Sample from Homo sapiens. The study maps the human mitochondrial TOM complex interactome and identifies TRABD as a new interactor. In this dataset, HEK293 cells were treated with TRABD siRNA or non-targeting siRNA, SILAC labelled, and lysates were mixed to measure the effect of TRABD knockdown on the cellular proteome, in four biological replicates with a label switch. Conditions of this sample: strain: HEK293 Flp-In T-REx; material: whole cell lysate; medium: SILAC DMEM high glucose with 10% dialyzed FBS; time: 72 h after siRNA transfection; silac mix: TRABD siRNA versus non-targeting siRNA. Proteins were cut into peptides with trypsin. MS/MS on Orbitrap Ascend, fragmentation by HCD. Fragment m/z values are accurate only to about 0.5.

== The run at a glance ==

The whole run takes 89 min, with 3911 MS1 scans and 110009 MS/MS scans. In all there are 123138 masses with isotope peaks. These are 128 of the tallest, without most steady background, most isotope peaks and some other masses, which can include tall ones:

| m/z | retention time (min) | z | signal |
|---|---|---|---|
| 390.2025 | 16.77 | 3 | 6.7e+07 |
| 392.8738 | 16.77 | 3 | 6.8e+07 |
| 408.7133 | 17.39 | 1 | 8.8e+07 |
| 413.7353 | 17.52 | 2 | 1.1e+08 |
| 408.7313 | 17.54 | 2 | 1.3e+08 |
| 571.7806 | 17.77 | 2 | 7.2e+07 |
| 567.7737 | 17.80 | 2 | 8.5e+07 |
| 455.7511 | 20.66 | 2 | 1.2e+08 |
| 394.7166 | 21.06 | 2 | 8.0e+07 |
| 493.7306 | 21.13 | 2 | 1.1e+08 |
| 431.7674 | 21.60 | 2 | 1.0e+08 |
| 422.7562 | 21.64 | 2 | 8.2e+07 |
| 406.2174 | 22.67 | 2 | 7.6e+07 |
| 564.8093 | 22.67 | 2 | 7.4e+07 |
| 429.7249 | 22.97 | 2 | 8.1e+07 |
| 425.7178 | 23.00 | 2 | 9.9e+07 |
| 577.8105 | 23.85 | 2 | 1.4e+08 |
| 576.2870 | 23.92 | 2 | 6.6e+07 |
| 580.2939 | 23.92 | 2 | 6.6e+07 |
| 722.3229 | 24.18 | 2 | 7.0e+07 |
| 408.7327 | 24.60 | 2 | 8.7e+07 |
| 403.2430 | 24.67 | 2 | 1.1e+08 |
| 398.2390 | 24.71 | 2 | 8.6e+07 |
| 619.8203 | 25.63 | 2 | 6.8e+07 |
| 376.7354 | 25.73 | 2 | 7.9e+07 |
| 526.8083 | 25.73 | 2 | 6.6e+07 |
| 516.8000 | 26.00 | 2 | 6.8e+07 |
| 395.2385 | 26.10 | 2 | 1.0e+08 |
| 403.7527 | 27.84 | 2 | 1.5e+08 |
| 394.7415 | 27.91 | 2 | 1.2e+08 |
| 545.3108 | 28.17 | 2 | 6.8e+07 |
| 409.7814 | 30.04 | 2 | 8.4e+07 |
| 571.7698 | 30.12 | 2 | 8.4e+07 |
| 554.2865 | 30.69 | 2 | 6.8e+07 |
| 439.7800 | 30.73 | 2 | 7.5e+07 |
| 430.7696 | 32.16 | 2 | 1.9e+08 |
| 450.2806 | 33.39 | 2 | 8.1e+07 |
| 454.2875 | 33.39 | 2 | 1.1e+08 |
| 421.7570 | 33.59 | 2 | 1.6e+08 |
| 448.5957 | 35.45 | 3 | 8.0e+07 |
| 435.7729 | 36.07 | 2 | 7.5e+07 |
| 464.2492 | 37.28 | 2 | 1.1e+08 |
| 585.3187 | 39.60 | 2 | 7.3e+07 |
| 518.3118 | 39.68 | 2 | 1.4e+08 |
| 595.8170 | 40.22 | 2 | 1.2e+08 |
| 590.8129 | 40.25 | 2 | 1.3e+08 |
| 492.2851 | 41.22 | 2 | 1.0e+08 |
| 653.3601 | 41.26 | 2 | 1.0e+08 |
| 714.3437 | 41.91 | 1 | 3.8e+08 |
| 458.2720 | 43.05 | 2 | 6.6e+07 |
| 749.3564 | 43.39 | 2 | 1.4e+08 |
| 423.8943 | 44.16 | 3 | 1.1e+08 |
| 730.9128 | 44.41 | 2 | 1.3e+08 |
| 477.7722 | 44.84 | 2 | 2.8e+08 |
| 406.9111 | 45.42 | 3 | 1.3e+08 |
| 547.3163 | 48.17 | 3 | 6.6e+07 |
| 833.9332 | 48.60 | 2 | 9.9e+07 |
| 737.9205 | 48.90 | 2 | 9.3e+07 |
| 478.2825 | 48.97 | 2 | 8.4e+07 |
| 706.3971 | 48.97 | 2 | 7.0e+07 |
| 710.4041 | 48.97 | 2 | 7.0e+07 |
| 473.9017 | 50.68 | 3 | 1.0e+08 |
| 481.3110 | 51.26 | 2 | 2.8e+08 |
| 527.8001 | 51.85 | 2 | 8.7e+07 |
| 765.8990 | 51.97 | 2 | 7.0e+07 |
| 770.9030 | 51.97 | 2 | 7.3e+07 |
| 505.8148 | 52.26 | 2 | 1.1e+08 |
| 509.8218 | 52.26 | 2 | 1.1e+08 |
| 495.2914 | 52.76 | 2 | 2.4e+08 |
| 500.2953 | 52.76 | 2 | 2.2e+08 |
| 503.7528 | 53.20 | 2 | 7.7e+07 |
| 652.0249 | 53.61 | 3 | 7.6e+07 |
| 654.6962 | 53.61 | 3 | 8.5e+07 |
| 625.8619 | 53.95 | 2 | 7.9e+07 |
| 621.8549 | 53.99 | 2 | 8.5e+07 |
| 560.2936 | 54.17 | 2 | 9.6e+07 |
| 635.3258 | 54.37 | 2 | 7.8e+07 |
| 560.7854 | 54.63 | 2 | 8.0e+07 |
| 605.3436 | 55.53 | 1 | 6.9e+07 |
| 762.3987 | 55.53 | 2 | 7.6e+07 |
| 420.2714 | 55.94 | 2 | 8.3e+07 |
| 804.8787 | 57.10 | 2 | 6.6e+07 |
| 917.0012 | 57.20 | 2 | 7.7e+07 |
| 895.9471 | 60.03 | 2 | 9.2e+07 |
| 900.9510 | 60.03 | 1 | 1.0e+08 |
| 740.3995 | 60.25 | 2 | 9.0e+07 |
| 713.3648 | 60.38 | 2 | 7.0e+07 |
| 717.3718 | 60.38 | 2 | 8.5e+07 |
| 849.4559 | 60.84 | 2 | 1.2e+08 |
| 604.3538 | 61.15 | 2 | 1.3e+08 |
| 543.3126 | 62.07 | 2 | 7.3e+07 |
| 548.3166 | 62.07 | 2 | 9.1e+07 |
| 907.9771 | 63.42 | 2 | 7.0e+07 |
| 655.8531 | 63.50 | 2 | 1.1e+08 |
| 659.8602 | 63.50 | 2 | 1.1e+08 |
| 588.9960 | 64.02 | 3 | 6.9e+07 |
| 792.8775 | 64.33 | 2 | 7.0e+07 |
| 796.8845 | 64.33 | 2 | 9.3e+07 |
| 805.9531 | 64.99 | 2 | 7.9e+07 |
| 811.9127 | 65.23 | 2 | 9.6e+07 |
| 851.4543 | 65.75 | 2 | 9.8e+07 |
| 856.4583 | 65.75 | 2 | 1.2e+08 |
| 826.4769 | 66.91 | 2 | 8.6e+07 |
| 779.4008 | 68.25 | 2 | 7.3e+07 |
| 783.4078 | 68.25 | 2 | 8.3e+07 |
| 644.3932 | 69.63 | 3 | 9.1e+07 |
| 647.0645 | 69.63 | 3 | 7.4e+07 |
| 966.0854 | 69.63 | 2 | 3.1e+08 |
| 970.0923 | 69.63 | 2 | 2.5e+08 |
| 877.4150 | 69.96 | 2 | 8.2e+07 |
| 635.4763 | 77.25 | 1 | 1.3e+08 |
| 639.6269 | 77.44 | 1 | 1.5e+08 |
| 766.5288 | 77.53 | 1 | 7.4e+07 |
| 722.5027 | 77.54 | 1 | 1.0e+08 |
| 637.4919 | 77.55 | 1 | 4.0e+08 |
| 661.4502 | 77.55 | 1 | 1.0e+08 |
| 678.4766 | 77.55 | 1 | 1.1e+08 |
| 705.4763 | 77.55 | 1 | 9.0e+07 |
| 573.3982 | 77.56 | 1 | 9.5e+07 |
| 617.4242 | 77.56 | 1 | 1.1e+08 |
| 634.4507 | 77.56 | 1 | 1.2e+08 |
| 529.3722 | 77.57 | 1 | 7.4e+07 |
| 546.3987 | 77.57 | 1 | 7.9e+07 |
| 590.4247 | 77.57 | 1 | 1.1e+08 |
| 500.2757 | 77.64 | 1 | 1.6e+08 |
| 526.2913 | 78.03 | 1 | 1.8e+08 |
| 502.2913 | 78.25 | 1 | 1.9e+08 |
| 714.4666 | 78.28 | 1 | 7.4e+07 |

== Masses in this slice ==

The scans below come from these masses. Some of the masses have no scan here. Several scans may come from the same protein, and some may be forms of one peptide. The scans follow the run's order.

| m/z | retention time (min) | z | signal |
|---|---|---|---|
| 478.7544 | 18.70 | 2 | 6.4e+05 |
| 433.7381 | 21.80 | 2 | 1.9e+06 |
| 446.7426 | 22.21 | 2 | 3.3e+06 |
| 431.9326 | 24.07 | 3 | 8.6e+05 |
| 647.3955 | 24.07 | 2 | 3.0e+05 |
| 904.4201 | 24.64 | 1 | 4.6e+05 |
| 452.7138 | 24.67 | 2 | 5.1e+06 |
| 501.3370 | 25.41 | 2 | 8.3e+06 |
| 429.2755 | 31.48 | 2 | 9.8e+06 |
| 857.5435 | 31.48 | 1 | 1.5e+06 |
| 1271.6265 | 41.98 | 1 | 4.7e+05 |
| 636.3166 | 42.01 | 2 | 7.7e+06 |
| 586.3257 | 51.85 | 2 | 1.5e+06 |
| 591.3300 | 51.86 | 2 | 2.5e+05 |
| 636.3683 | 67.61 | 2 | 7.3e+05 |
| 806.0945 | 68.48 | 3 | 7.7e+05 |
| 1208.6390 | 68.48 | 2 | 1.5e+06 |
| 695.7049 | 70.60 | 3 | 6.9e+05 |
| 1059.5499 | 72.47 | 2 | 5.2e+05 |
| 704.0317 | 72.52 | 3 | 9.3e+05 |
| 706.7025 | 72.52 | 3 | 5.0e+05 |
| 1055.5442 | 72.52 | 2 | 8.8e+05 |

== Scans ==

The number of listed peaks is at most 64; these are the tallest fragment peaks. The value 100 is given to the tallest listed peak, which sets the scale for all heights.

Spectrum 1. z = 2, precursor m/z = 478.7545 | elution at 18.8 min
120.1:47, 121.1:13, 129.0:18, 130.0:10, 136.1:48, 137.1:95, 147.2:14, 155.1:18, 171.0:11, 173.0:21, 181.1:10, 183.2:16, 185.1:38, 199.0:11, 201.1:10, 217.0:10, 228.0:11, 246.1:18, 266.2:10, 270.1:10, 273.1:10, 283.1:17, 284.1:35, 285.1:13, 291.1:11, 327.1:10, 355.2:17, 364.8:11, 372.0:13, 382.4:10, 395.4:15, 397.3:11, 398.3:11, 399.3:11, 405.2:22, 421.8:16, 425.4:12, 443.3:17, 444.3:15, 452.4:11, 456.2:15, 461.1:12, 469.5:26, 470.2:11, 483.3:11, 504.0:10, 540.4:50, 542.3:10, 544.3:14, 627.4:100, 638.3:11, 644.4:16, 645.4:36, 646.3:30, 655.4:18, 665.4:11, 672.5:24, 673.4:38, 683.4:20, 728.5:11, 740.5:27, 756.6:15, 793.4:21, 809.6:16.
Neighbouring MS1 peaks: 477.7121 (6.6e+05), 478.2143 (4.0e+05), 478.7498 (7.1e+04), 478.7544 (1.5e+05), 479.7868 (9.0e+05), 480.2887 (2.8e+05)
Ion assignments:
- 627.4: y6
- 540.4: y5
- 185.1: y1
- 673.4: b7
- 284.1: y2
- 740.5: y7
- 655.4: b7-H2O
- 355.2: y3
- 456.2: b5-H2O
- 199.0: b2-H2O
- 483.3: y4
- 266.2: y2-H2O
- 217.0: b2
Hits:
1) ESLSGQAVR(+10.01) (99%)
Protein: Putative cytochrome b-c1 complex subunit Rieske-like protein 1 (UQCRFS1P1, P0C7P4) (or a close relative)

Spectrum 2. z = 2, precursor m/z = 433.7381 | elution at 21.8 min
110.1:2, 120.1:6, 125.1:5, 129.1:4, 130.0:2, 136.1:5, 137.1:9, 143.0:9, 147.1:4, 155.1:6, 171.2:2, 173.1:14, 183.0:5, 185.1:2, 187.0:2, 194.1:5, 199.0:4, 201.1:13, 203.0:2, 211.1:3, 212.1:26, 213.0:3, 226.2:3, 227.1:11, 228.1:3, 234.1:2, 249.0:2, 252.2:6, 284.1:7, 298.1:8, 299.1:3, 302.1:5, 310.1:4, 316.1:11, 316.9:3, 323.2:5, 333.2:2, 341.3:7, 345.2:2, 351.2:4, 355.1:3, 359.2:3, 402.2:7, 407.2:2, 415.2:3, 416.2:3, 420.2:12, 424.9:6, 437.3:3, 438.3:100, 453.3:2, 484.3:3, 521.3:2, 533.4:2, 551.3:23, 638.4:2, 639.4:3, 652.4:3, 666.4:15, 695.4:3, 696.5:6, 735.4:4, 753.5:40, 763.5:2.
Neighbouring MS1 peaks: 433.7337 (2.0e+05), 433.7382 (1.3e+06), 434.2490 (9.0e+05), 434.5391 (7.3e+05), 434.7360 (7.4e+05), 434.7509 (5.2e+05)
Ion assignments:
- 438.3: y4
- 753.5: y7
- 212.1: y2
- 551.3: y5
- 666.4: y6
- 173.1: a2
- 201.1: b2
- 420.2: y4-H2O
- 316.1: b3
- 137.1: y1-H2O
- 298.1: b3-H2O
- 341.3: y3
- 155.1: y1
- 183.0: b2-H2O
- 323.2: y3-H2O
- 194.1: y2-H2O
- 735.4: y7-H2O
- 533.4: y5-H2O
Hits:
1) LSDIPEGK(+8.01) (99%)
Protein: Putative cytochrome b-c1 complex subunit Rieske-like protein 1 (UQCRFS1P1, P0C7P4) (or a close relative)

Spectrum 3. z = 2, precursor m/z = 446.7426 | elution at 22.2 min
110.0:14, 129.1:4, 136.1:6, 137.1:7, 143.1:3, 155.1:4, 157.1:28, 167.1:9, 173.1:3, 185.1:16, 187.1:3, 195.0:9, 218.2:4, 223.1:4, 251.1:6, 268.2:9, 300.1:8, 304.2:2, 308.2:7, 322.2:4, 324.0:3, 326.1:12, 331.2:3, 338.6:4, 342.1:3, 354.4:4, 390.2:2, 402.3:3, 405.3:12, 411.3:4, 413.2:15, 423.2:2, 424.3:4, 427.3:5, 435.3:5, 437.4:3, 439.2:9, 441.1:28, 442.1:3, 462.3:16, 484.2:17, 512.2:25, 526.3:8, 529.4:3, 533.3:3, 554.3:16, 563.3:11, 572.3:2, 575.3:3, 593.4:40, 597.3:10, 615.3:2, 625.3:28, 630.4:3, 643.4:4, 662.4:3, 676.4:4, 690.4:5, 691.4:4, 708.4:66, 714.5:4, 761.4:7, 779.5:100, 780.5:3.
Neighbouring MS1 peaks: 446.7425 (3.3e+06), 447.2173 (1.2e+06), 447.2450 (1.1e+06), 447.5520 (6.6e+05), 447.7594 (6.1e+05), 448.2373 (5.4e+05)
Ion assignments:
- 779.5: y7
- 708.4: y6
- 593.4: y5
- 157.1: a2
- 625.3: b6
- 185.1: b2
- 462.3: y4
- 413.2: b4-H2O
- 110.0: immonium H
- 405.3: y3
- 597.3: a6
- 167.1: b2-H2O
- 268.2: y2
- 300.1: b3
- 761.4: y7-H2O
- 137.1: y1-H2O
- 690.4: y6-H2O
- 155.1: y1
- 780.5: y7 isotope
Hits:
1) IADMGHLK(+8.01) (99%)
Protein: Proliferating cell nuclear antigen (PCNA, P12004)

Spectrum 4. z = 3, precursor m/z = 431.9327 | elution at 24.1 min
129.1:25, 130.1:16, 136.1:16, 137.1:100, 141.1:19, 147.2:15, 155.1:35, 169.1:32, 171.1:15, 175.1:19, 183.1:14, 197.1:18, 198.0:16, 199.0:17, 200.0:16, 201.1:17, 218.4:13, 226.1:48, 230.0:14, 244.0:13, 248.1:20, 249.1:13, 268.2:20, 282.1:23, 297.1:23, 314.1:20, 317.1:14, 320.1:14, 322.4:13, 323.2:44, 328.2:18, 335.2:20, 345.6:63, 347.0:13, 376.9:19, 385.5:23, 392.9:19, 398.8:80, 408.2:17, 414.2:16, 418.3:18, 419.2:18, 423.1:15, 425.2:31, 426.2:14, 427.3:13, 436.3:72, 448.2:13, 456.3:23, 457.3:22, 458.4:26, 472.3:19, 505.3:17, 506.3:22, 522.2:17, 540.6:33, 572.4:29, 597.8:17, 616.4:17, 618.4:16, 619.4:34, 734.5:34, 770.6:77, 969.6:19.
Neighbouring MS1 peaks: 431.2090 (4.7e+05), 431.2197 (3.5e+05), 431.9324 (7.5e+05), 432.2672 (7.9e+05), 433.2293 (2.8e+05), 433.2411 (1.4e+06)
Ion assignments:
- 137.1: y1-H2O
- 770.6: y7
- 436.3: y4
- 155.1: y1
- 169.1: a2
- 572.4: y5
- 297.1: a3
- 506.3: b5-H2O
- 268.2: y2
- 969.6: y9
- 419.2: y4-NH3
- 418.3: y4-H2O
- 197.1: b2
- 597.8: y11++
Hits:
1) VPQAQPTK(+8.01)PALK(+8.01) (99%)
Protein: Double-stranded RNA-binding protein Staufen homolog 1 (STAU1, O95793)

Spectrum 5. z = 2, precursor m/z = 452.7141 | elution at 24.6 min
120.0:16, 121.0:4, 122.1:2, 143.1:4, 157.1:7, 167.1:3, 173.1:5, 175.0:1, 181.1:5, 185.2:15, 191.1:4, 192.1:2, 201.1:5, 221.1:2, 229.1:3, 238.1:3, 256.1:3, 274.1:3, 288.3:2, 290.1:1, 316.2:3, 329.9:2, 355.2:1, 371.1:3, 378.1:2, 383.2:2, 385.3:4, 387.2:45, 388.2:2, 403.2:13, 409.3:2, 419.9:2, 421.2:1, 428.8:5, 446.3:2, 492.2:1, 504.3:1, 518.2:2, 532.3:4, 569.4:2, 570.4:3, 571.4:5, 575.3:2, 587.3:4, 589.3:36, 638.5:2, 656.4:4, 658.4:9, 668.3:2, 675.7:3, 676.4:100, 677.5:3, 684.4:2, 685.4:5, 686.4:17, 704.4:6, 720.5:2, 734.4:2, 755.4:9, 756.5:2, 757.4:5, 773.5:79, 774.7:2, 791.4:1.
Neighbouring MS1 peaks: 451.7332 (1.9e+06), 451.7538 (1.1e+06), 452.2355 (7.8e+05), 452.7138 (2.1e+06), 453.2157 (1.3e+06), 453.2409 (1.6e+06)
Ion assignments:
- 676.4: y6
- 773.5: y7
- 387.2: y7++
- 589.3: y5
- 120.0: immonium F
- 185.2: y1
- 403.2: y3
- 658.4: y6-H2O
- 755.4: y7-H2O
- 201.1: a2
- 571.4: y5-H2O
- 385.3: y3-H2O
- 532.3: y4
- 238.1: y2-H2O
- 677.5: y6 isotope
- 316.2: b3
- 167.1: y1-H2O
- 229.1: b2
- 256.1: y2
Hits:
1) MPSGEFAR(+10.01) (99%)
Protein: Proliferating cell nuclear antigen (PCNA, P12004)

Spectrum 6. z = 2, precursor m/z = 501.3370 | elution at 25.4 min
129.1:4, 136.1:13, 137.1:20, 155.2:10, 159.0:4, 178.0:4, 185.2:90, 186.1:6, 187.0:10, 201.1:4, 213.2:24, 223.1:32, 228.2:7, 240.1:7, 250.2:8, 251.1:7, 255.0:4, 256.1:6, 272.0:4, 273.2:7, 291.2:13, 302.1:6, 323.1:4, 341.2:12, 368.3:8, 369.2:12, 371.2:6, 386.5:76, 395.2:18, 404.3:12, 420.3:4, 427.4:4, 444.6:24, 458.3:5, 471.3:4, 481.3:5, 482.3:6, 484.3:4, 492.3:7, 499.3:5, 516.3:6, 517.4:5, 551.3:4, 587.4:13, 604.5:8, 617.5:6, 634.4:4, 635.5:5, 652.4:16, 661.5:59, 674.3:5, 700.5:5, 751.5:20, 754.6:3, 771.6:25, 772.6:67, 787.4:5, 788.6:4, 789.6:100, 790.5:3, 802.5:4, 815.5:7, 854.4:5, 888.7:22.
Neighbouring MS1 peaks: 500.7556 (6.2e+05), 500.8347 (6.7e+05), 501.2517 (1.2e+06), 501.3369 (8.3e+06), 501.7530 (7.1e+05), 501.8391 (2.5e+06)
Ion assignments:
- 789.6: y7
- 185.2: a2
- 386.5: y3-H2O or y7-H2O++
- 661.5: y6
- 771.6: y7-H2O
- 213.2: b2
- 888.7: y8
- 137.1: y1-H2O
- 395.2: y7++
- 291.2: y2
- 587.4: y5-NH3
- 404.3: y3
- 341.2: b3
- 155.2: y1
- 604.5: y5
- 273.2: y2-H2O
- 790.5: y7 isotope
Hits:
1) LVQGSILK(+8.01)K(+8.01) (99%)
Protein: Proliferating cell nuclear antigen (PCNA, P12004)

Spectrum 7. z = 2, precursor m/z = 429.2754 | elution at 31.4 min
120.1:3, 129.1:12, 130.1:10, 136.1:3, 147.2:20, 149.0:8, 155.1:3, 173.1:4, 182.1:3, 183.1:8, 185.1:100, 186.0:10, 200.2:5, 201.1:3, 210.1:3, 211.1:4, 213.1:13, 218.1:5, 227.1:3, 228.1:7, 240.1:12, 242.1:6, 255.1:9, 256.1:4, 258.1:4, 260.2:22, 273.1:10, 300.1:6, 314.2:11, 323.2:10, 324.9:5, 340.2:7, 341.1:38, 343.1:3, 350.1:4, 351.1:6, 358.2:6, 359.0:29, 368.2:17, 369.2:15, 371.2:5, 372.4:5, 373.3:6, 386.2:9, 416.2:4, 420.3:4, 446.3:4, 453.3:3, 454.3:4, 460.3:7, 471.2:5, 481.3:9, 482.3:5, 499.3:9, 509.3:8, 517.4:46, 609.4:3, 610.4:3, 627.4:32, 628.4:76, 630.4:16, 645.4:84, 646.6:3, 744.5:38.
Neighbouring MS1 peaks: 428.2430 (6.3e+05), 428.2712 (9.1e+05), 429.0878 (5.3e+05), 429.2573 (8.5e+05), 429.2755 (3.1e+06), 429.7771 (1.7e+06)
Relative to scan 6, this peptide measures about 144.12 Da lighter. Recurring here: scan 6's b2 and b3. Moved by the same mass: scan 6's y2 to 147.2 (y1 here), y3 to 260.2 (y2 here), y5 to 460.3 (y4 here), y6 to 517.4 (y5 here), y7 to 645.4 (y6 here).
Ion assignments:
- 185.1: a2
- 645.4: y6
- 628.4: y6-NH3
- 517.4: y5
- 341.1: b3
- 744.5: y7
- 260.2: y2
- 147.2: y1
- 213.1: b2
- 129.1: y1-H2O
- 314.2: y6-H2O++
- 323.2: b3-H2O
- 499.3: y5-H2O
- 460.3: y4
- 373.3: y3
- 420.3: precursor-H2O++
- 646.6: y6 isotope
Hits:
1) LVQGSILK (99%)
Protein: Proliferating cell nuclear antigen (PCNA, P12004)

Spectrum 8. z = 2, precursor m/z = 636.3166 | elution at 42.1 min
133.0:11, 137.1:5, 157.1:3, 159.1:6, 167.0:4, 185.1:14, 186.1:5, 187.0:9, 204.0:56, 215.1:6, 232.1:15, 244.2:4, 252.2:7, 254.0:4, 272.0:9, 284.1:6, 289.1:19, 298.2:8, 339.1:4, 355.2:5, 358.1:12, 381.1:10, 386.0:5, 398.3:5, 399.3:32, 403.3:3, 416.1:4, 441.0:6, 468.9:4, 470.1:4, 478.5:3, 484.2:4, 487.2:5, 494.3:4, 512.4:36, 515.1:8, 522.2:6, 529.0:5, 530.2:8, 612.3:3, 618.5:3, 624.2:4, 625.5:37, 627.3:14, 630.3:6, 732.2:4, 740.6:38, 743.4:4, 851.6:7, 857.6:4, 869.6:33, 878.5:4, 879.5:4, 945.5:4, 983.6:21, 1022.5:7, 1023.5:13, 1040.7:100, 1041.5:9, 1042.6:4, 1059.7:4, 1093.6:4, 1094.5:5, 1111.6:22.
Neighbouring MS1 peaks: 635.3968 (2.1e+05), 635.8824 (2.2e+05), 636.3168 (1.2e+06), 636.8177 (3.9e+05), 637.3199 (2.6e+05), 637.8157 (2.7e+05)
Ion assignments:
- 1040.7: y9
- 204.0: a2
- 740.6: y6
- 625.5: y5
- 512.4: y4
- 869.6: y7
- 399.3: y3
- 1111.6: y10
- 983.6: y8
- 289.1: b3
- 232.1: b2
- 627.3: precursor-H2O++
- 185.1: y1
- 1023.5: y9-NH3
- 133.0: a1
- 1041.5: y9 isotope
- 515.1: b5-NH3
- 298.2: y2
- 851.6: y7-H2O
- 1022.5: y9-H2O
- 1094.5: y10-NH3
- 494.3: y4-H2O
- 1093.6: y10-H2O
- 403.3: b4
Hits:
1) C(+57.02)AGNEDIITLR(+10.01) (99%)
Protein: Proliferating cell nuclear antigen (PCNA, P12004)

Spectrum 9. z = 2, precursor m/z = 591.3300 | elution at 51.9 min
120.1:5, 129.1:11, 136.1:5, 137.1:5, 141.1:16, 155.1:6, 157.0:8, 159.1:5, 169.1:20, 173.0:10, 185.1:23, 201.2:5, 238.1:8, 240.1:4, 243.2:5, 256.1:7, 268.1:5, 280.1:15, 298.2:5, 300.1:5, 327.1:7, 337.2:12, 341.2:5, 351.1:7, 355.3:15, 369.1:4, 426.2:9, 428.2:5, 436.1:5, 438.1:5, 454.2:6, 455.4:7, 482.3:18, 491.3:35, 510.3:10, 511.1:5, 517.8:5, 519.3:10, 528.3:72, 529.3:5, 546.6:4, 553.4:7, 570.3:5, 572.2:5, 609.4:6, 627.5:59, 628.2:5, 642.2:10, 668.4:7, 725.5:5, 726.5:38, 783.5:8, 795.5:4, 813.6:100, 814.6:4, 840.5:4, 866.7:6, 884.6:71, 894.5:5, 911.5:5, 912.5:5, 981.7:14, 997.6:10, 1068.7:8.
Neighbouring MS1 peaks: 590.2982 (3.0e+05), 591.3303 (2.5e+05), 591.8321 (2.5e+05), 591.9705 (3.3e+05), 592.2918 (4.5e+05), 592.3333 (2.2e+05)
Ion assignments:
- 813.6: y7
- 528.3: y4
- 884.6: y8
- 627.5: y5
- 726.5: y6
- 491.3: y9++
- 185.1: y1
- 280.1: b3-H2O
- 981.7: y9
- 997.6: b10
- 173.0: a2
- 510.3: y4-H2O
- 351.1: b4-H2O
- 609.4: y5-H2O
- 120.1: immonium F
- 298.2: b3
- 341.2: a4
- 529.3: y4 isotope
- 201.2: b2
- 795.5: y7-H2O
- 369.1: b4
- 814.6: y7 isotope
Hits:
1) EAPASVVPFVR(+10.01) (99%)
Protein: Ubiquitin carboxyl-terminal hydrolase 39 (USP39, Q53GS9)

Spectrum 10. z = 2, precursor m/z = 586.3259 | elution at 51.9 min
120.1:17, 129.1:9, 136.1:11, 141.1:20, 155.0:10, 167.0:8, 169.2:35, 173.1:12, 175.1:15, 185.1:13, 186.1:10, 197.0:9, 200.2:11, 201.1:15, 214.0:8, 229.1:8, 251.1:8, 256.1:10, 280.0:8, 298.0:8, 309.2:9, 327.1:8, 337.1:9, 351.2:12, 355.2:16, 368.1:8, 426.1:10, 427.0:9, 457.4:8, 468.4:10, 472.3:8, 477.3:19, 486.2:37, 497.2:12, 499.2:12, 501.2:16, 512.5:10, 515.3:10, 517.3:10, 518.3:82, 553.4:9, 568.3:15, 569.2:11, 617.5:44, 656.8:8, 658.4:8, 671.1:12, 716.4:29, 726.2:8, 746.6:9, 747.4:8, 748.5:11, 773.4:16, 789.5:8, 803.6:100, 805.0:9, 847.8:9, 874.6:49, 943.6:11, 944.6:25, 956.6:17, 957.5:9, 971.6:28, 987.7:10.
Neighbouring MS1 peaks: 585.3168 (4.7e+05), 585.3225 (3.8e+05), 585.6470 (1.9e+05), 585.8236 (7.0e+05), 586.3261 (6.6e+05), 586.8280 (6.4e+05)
Compared with scan 9, this peptide measures about 10.01 Da lighter. Recurring here: that scan's b2. Moved by the same mass: scan 9's y1 to 175.1, y4 to 518.3, y5 to 617.5, y6 to 716.4, y7 to 803.6.
Ion assignments:
- 803.6: y7
- 518.3: y4
- 874.6: y8
- 617.5: y5
- 486.2: y9++
- 716.4: y6
- 971.6: y9
- 120.1: immonium F
- 175.1: y1
- 201.1: b2
- 351.2: b4-H2O
- 173.1: a2
Hits:
1) EAPASVVPFVR (99%)
Protein: Ubiquitin carboxyl-terminal hydrolase 39 (USP39, Q53GS9)

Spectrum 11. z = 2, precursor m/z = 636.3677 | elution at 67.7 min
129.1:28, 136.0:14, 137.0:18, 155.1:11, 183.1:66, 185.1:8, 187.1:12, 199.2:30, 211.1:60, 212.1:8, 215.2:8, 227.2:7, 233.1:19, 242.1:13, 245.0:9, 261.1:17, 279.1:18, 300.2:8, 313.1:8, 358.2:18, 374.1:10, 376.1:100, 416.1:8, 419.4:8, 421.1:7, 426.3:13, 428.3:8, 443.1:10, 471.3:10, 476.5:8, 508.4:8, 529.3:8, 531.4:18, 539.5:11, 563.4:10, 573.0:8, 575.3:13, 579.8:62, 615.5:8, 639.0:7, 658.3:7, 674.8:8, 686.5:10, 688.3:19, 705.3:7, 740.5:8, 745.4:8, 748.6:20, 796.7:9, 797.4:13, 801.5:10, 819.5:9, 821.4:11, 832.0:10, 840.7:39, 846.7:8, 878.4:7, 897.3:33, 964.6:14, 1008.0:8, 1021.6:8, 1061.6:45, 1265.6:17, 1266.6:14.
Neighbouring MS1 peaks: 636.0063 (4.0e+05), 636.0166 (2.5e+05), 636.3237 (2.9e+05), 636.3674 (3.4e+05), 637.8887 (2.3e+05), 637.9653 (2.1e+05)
Ion assignments:
- 183.1: a2
- 579.8: y9++
- 211.1: b2
- 1061.6: y8
- 688.3: y5
- 531.4: y8++
- 136.0: immonium Y
- 964.6: y7
- 575.3: y4
- 155.1: y1
- 801.5: y6
- 471.3: b4
- 428.3: y3
Hits:
1) LPPYLIFC(+57.02)IK(+8.01) (99%)
Protein: Ubiquitin carboxyl-terminal hydrolase 39 (USP39, Q53GS9)

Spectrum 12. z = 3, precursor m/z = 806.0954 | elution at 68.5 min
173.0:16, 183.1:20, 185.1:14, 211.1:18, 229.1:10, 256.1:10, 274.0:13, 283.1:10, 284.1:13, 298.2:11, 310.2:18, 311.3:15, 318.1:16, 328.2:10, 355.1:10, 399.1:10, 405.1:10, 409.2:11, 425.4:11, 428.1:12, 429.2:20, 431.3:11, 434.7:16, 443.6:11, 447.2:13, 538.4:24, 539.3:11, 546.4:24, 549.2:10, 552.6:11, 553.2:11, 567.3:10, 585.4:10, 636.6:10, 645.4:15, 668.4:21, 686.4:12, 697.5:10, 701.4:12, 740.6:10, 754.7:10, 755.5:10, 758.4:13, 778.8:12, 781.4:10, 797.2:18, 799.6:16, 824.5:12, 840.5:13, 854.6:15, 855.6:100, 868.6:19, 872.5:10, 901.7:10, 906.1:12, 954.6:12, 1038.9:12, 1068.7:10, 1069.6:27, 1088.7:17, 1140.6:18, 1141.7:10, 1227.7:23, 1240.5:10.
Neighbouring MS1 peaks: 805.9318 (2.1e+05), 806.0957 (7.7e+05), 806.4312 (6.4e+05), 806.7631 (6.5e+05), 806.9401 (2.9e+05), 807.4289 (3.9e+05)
Ion assignments:
- 855.6: y7
- 1069.6: y9
- 546.4: y4
- 1227.7: y11
- 429.2: y3-H2O
- 1140.6: y10
- 173.0: b2
- 318.1: y2
- 645.4: y5
- 447.2: y3
- 758.4: y6
- 954.6: y8
- 781.4: b16++
- 1141.7: y10 isotope
Hits:
1) ATPLSSTVTLSMSADVPLVVEYK(+8.01) (99%)
Protein: Proliferating cell nuclear antigen (PCNA, P12004)

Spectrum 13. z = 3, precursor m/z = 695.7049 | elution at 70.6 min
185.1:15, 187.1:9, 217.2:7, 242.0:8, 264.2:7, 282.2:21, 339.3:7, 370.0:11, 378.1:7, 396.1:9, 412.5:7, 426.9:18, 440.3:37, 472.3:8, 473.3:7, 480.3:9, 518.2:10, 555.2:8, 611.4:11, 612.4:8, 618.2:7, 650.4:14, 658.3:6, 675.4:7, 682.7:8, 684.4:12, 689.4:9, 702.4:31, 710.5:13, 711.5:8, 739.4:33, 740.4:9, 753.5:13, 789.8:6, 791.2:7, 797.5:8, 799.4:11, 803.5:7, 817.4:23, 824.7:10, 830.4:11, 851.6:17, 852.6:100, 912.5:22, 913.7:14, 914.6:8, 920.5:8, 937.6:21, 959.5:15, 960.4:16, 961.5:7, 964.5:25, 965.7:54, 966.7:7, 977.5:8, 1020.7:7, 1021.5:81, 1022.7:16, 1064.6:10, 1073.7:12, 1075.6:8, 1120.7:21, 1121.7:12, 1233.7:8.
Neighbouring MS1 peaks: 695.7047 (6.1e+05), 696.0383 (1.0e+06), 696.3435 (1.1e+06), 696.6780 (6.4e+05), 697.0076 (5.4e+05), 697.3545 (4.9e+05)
Ion assignments:
- 852.6: b8
- 1021.5: y9
- 965.7: b9
- 440.3: y4
- 739.4: b7
- 702.4: y6
- 964.5: y8
- 817.4: y7
- 1120.7: y10
- 282.2: y2
- 426.9: b8++
- 1022.7: y9 isotope
- 960.4: y18++
- 185.1: y1
- 650.4: b6-H2O
- 684.4: y6-H2O
- 799.4: y7-H2O
- 1064.6: b10
- 740.4: b7 isotope
- 555.2: y5
- 1233.7: y11
- 966.7: b9 isotope
Hits:
1) R(+10.01)PFGISALIVGFDFDGTPR(+10.01) (99%)
Protein: Proteasome subunit alpha type-7 (PSMA7, O14818)

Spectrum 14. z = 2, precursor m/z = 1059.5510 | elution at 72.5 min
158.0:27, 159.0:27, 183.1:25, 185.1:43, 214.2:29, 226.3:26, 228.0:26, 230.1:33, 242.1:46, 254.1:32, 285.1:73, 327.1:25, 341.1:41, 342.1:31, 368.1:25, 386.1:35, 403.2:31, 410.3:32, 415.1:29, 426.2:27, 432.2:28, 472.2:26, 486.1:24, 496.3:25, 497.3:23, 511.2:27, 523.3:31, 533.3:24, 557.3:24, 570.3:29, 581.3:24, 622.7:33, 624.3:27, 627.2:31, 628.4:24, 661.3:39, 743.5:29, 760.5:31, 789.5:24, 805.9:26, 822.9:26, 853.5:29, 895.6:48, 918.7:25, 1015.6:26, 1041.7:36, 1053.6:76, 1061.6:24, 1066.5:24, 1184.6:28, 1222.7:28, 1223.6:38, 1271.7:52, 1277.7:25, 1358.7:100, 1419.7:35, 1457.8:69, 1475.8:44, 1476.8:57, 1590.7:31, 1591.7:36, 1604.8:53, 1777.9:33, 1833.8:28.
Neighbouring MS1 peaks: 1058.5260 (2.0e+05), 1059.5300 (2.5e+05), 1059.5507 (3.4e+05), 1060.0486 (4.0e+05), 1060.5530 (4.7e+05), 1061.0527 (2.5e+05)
Ion assignments:
- 1358.7: y14
- 1053.6: y11
- 285.1: b3
- 1457.8: y15
- 1604.8: y16
- 1271.7: y13
- 895.6: y9
- 661.3: b6
- 1223.6: b12
- 386.1: b4
- 410.3: y4
- 523.3: y5
- 760.5: b7
- 1833.8: y18
- 1184.6: y12
- 158.0: a2
- 226.3: y2
- 496.3: b5-H2O
- 368.1: b4-H2O
Hits:
1) NAVTQFVSSMSASADVLALAK(+8.01) (99%)
Protein: Putative cytochrome b-c1 complex subunit Rieske-like protein 1 (UQCRFS1P1, P0C7P4) (or a close relative)

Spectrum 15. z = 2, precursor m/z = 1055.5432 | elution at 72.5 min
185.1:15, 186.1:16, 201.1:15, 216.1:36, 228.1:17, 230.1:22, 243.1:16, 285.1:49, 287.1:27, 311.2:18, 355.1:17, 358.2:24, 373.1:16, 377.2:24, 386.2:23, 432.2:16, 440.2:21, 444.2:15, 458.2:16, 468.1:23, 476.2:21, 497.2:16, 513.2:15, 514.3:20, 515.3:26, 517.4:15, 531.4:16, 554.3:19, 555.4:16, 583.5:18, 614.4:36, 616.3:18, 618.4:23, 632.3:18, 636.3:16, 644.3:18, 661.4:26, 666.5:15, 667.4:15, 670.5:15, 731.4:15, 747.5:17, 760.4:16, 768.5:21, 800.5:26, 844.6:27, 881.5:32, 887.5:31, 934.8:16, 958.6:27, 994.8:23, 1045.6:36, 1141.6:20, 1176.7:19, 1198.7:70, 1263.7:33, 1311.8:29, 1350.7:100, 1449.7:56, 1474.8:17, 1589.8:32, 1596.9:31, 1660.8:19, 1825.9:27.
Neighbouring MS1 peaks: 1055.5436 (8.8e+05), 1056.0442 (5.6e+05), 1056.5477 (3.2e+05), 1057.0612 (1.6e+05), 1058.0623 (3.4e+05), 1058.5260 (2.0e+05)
Compared with scan 14, the neutral mass is about 8.02 Da lighter. Recurring here: scan 14's b3, b4, b6 and b7. Moved by the same mass: scan 14's y5 to 515.3, y9 to 887.5, y11 to 1045.6, y12 to 1176.7, y13 to 1263.7.
Ion assignments:
- 1350.7: y14
- 1449.7: y15
- 285.1: b3
- 1045.6: y11
- 614.4: y6
- 1263.7: y13
- 1596.9: y16
- 887.5: y9
- 1825.9: y18
- 958.6: y10
- 515.3: y5
- 800.5: y8
- 661.4: b6
- 358.2: a4
- 386.2: b4
- 514.3: b5
- 1176.7: y12
- 644.3: b6-NH3
- 632.3: y13++
- 760.4: b7
- 186.1: b2
- 497.2: b5-NH3
- 201.1: y2-NH3
Hits:
1) NAVTQFVSSMSASADVLALAK (99%)
Protein: Putative cytochrome b-c1 complex subunit Rieske-like protein 1 (UQCRFS1P1, P0C7P4) (or a close relative)

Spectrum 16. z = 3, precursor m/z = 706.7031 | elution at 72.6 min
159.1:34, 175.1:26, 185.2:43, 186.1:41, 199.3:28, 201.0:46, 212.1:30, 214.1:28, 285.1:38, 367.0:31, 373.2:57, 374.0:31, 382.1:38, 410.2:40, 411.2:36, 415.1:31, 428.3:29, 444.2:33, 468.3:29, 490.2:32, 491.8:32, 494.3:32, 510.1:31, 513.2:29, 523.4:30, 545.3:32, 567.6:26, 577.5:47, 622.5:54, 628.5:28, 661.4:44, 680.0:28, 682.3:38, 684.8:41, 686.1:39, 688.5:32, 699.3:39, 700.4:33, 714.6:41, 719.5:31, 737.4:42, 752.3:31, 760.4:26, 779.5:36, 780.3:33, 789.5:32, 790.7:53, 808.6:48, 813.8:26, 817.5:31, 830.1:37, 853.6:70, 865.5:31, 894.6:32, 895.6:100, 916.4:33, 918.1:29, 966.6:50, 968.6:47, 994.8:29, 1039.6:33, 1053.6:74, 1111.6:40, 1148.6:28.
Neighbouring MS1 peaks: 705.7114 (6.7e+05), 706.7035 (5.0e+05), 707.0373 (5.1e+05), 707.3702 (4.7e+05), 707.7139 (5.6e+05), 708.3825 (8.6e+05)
The same neutral mass as scan 14, at another charge and at about the same time. Recurring here: scan 14's b3, b6, b7, y4, y5, y9 and y11.
Ion assignments:
- 895.6: y9
- 1053.6: y11
- 622.5: y6
- 966.6: y10
- 808.6: y8
- 661.4: b6
- 737.4: y7
- 410.2: y4
- 285.1: b3
- 789.5: b16-H2O++
- 523.4: y5
- 680.0: y14++
- 760.4: b7
Hits:
1) NAVTQFVSSMSASADVLALAK(+8.01) (99%)
Protein: Putative cytochrome b-c1 complex subunit Rieske-like protein 1 (UQCRFS1P1, P0C7P4) (or a close relative)

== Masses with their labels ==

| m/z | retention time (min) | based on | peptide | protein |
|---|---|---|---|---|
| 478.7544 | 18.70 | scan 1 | ESLSGQAVR(+10.01) | UQCRFS1P1 (or a close relative) |
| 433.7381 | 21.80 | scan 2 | LSDIPEGK(+8.01) | UQCRFS1P1 (or a close relative) |
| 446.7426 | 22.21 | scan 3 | IADMGHLK(+8.01) | PCNA |
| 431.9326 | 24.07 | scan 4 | VPQAQPTK(+8.01)PALK(+8.01) | STAU1 |
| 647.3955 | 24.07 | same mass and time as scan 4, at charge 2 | VPQAQPTK(+8.01)PALK(+8.01) | STAU1 |
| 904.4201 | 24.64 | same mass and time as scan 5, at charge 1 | MPSGEFAR(+10.01) | PCNA |
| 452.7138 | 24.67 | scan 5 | MPSGEFAR(+10.01) | PCNA |
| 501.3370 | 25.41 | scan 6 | LVQGSILK(+8.01)K(+8.01) | PCNA |
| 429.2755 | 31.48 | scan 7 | LVQGSILK | PCNA |
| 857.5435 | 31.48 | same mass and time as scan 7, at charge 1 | LVQGSILK | PCNA |
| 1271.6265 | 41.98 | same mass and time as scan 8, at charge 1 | C(+57.02)AGNEDIITLR(+10.01) | PCNA |
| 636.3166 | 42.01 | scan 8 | C(+57.02)AGNEDIITLR(+10.01) | PCNA |
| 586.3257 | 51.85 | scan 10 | EAPASVVPFVR | USP39 |
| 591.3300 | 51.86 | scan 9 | EAPASVVPFVR(+10.01) | USP39 |
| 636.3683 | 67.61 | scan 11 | LPPYLIFC(+57.02)IK(+8.01) | USP39 |
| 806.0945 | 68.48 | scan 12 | ATPLSSTVTLSMSADVPLVVEYK(+8.01) | PCNA |
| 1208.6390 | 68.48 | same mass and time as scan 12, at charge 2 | ATPLSSTVTLSMSADVPLVVEYK(+8.01) | PCNA |
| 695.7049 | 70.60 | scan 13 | R(+10.01)PFGISALIVGFDFDGTPR(+10.01) | PSMA7 |
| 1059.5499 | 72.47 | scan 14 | NAVTQFVSSMSASADVLALAK(+8.01) | UQCRFS1P1 (or a close relative) |
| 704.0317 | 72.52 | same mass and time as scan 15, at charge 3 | NAVTQFVSSMSASADVLALAK | UQCRFS1P1 (or a close relative) |
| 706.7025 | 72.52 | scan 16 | NAVTQFVSSMSASADVLALAK(+8.01) | UQCRFS1P1 (or a close relative) |
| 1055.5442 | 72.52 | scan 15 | NAVTQFVSSMSASADVLALAK | UQCRFS1P1 (or a close relative) |

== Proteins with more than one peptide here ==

- Scans 1, 2, 14, 15 and 16: 3 peptides of Putative cytochrome b-c1 complex subunit Rieske-like protein 1 (UQCRFS1P1, P0C7P4). These scans cover residues 62-70, 140-160 and 165-172 of its 283 residues. Each could also come from a close relative.
- Scans 3, 5, 6, 7, 8 and 12: 6 peptides of Proliferating cell nuclear antigen (PCNA, P12004). These scans cover residues 6-14, 81-91, 139-146 and 218-248 of its 261 residues.
- Scans 9, 10 and 11: 2 peptides of Ubiquitin carboxyl-terminal hydrolase 39 (USP39, Q53GS9). These scans cover residues 61-71 and 446-455 of its 565 residues.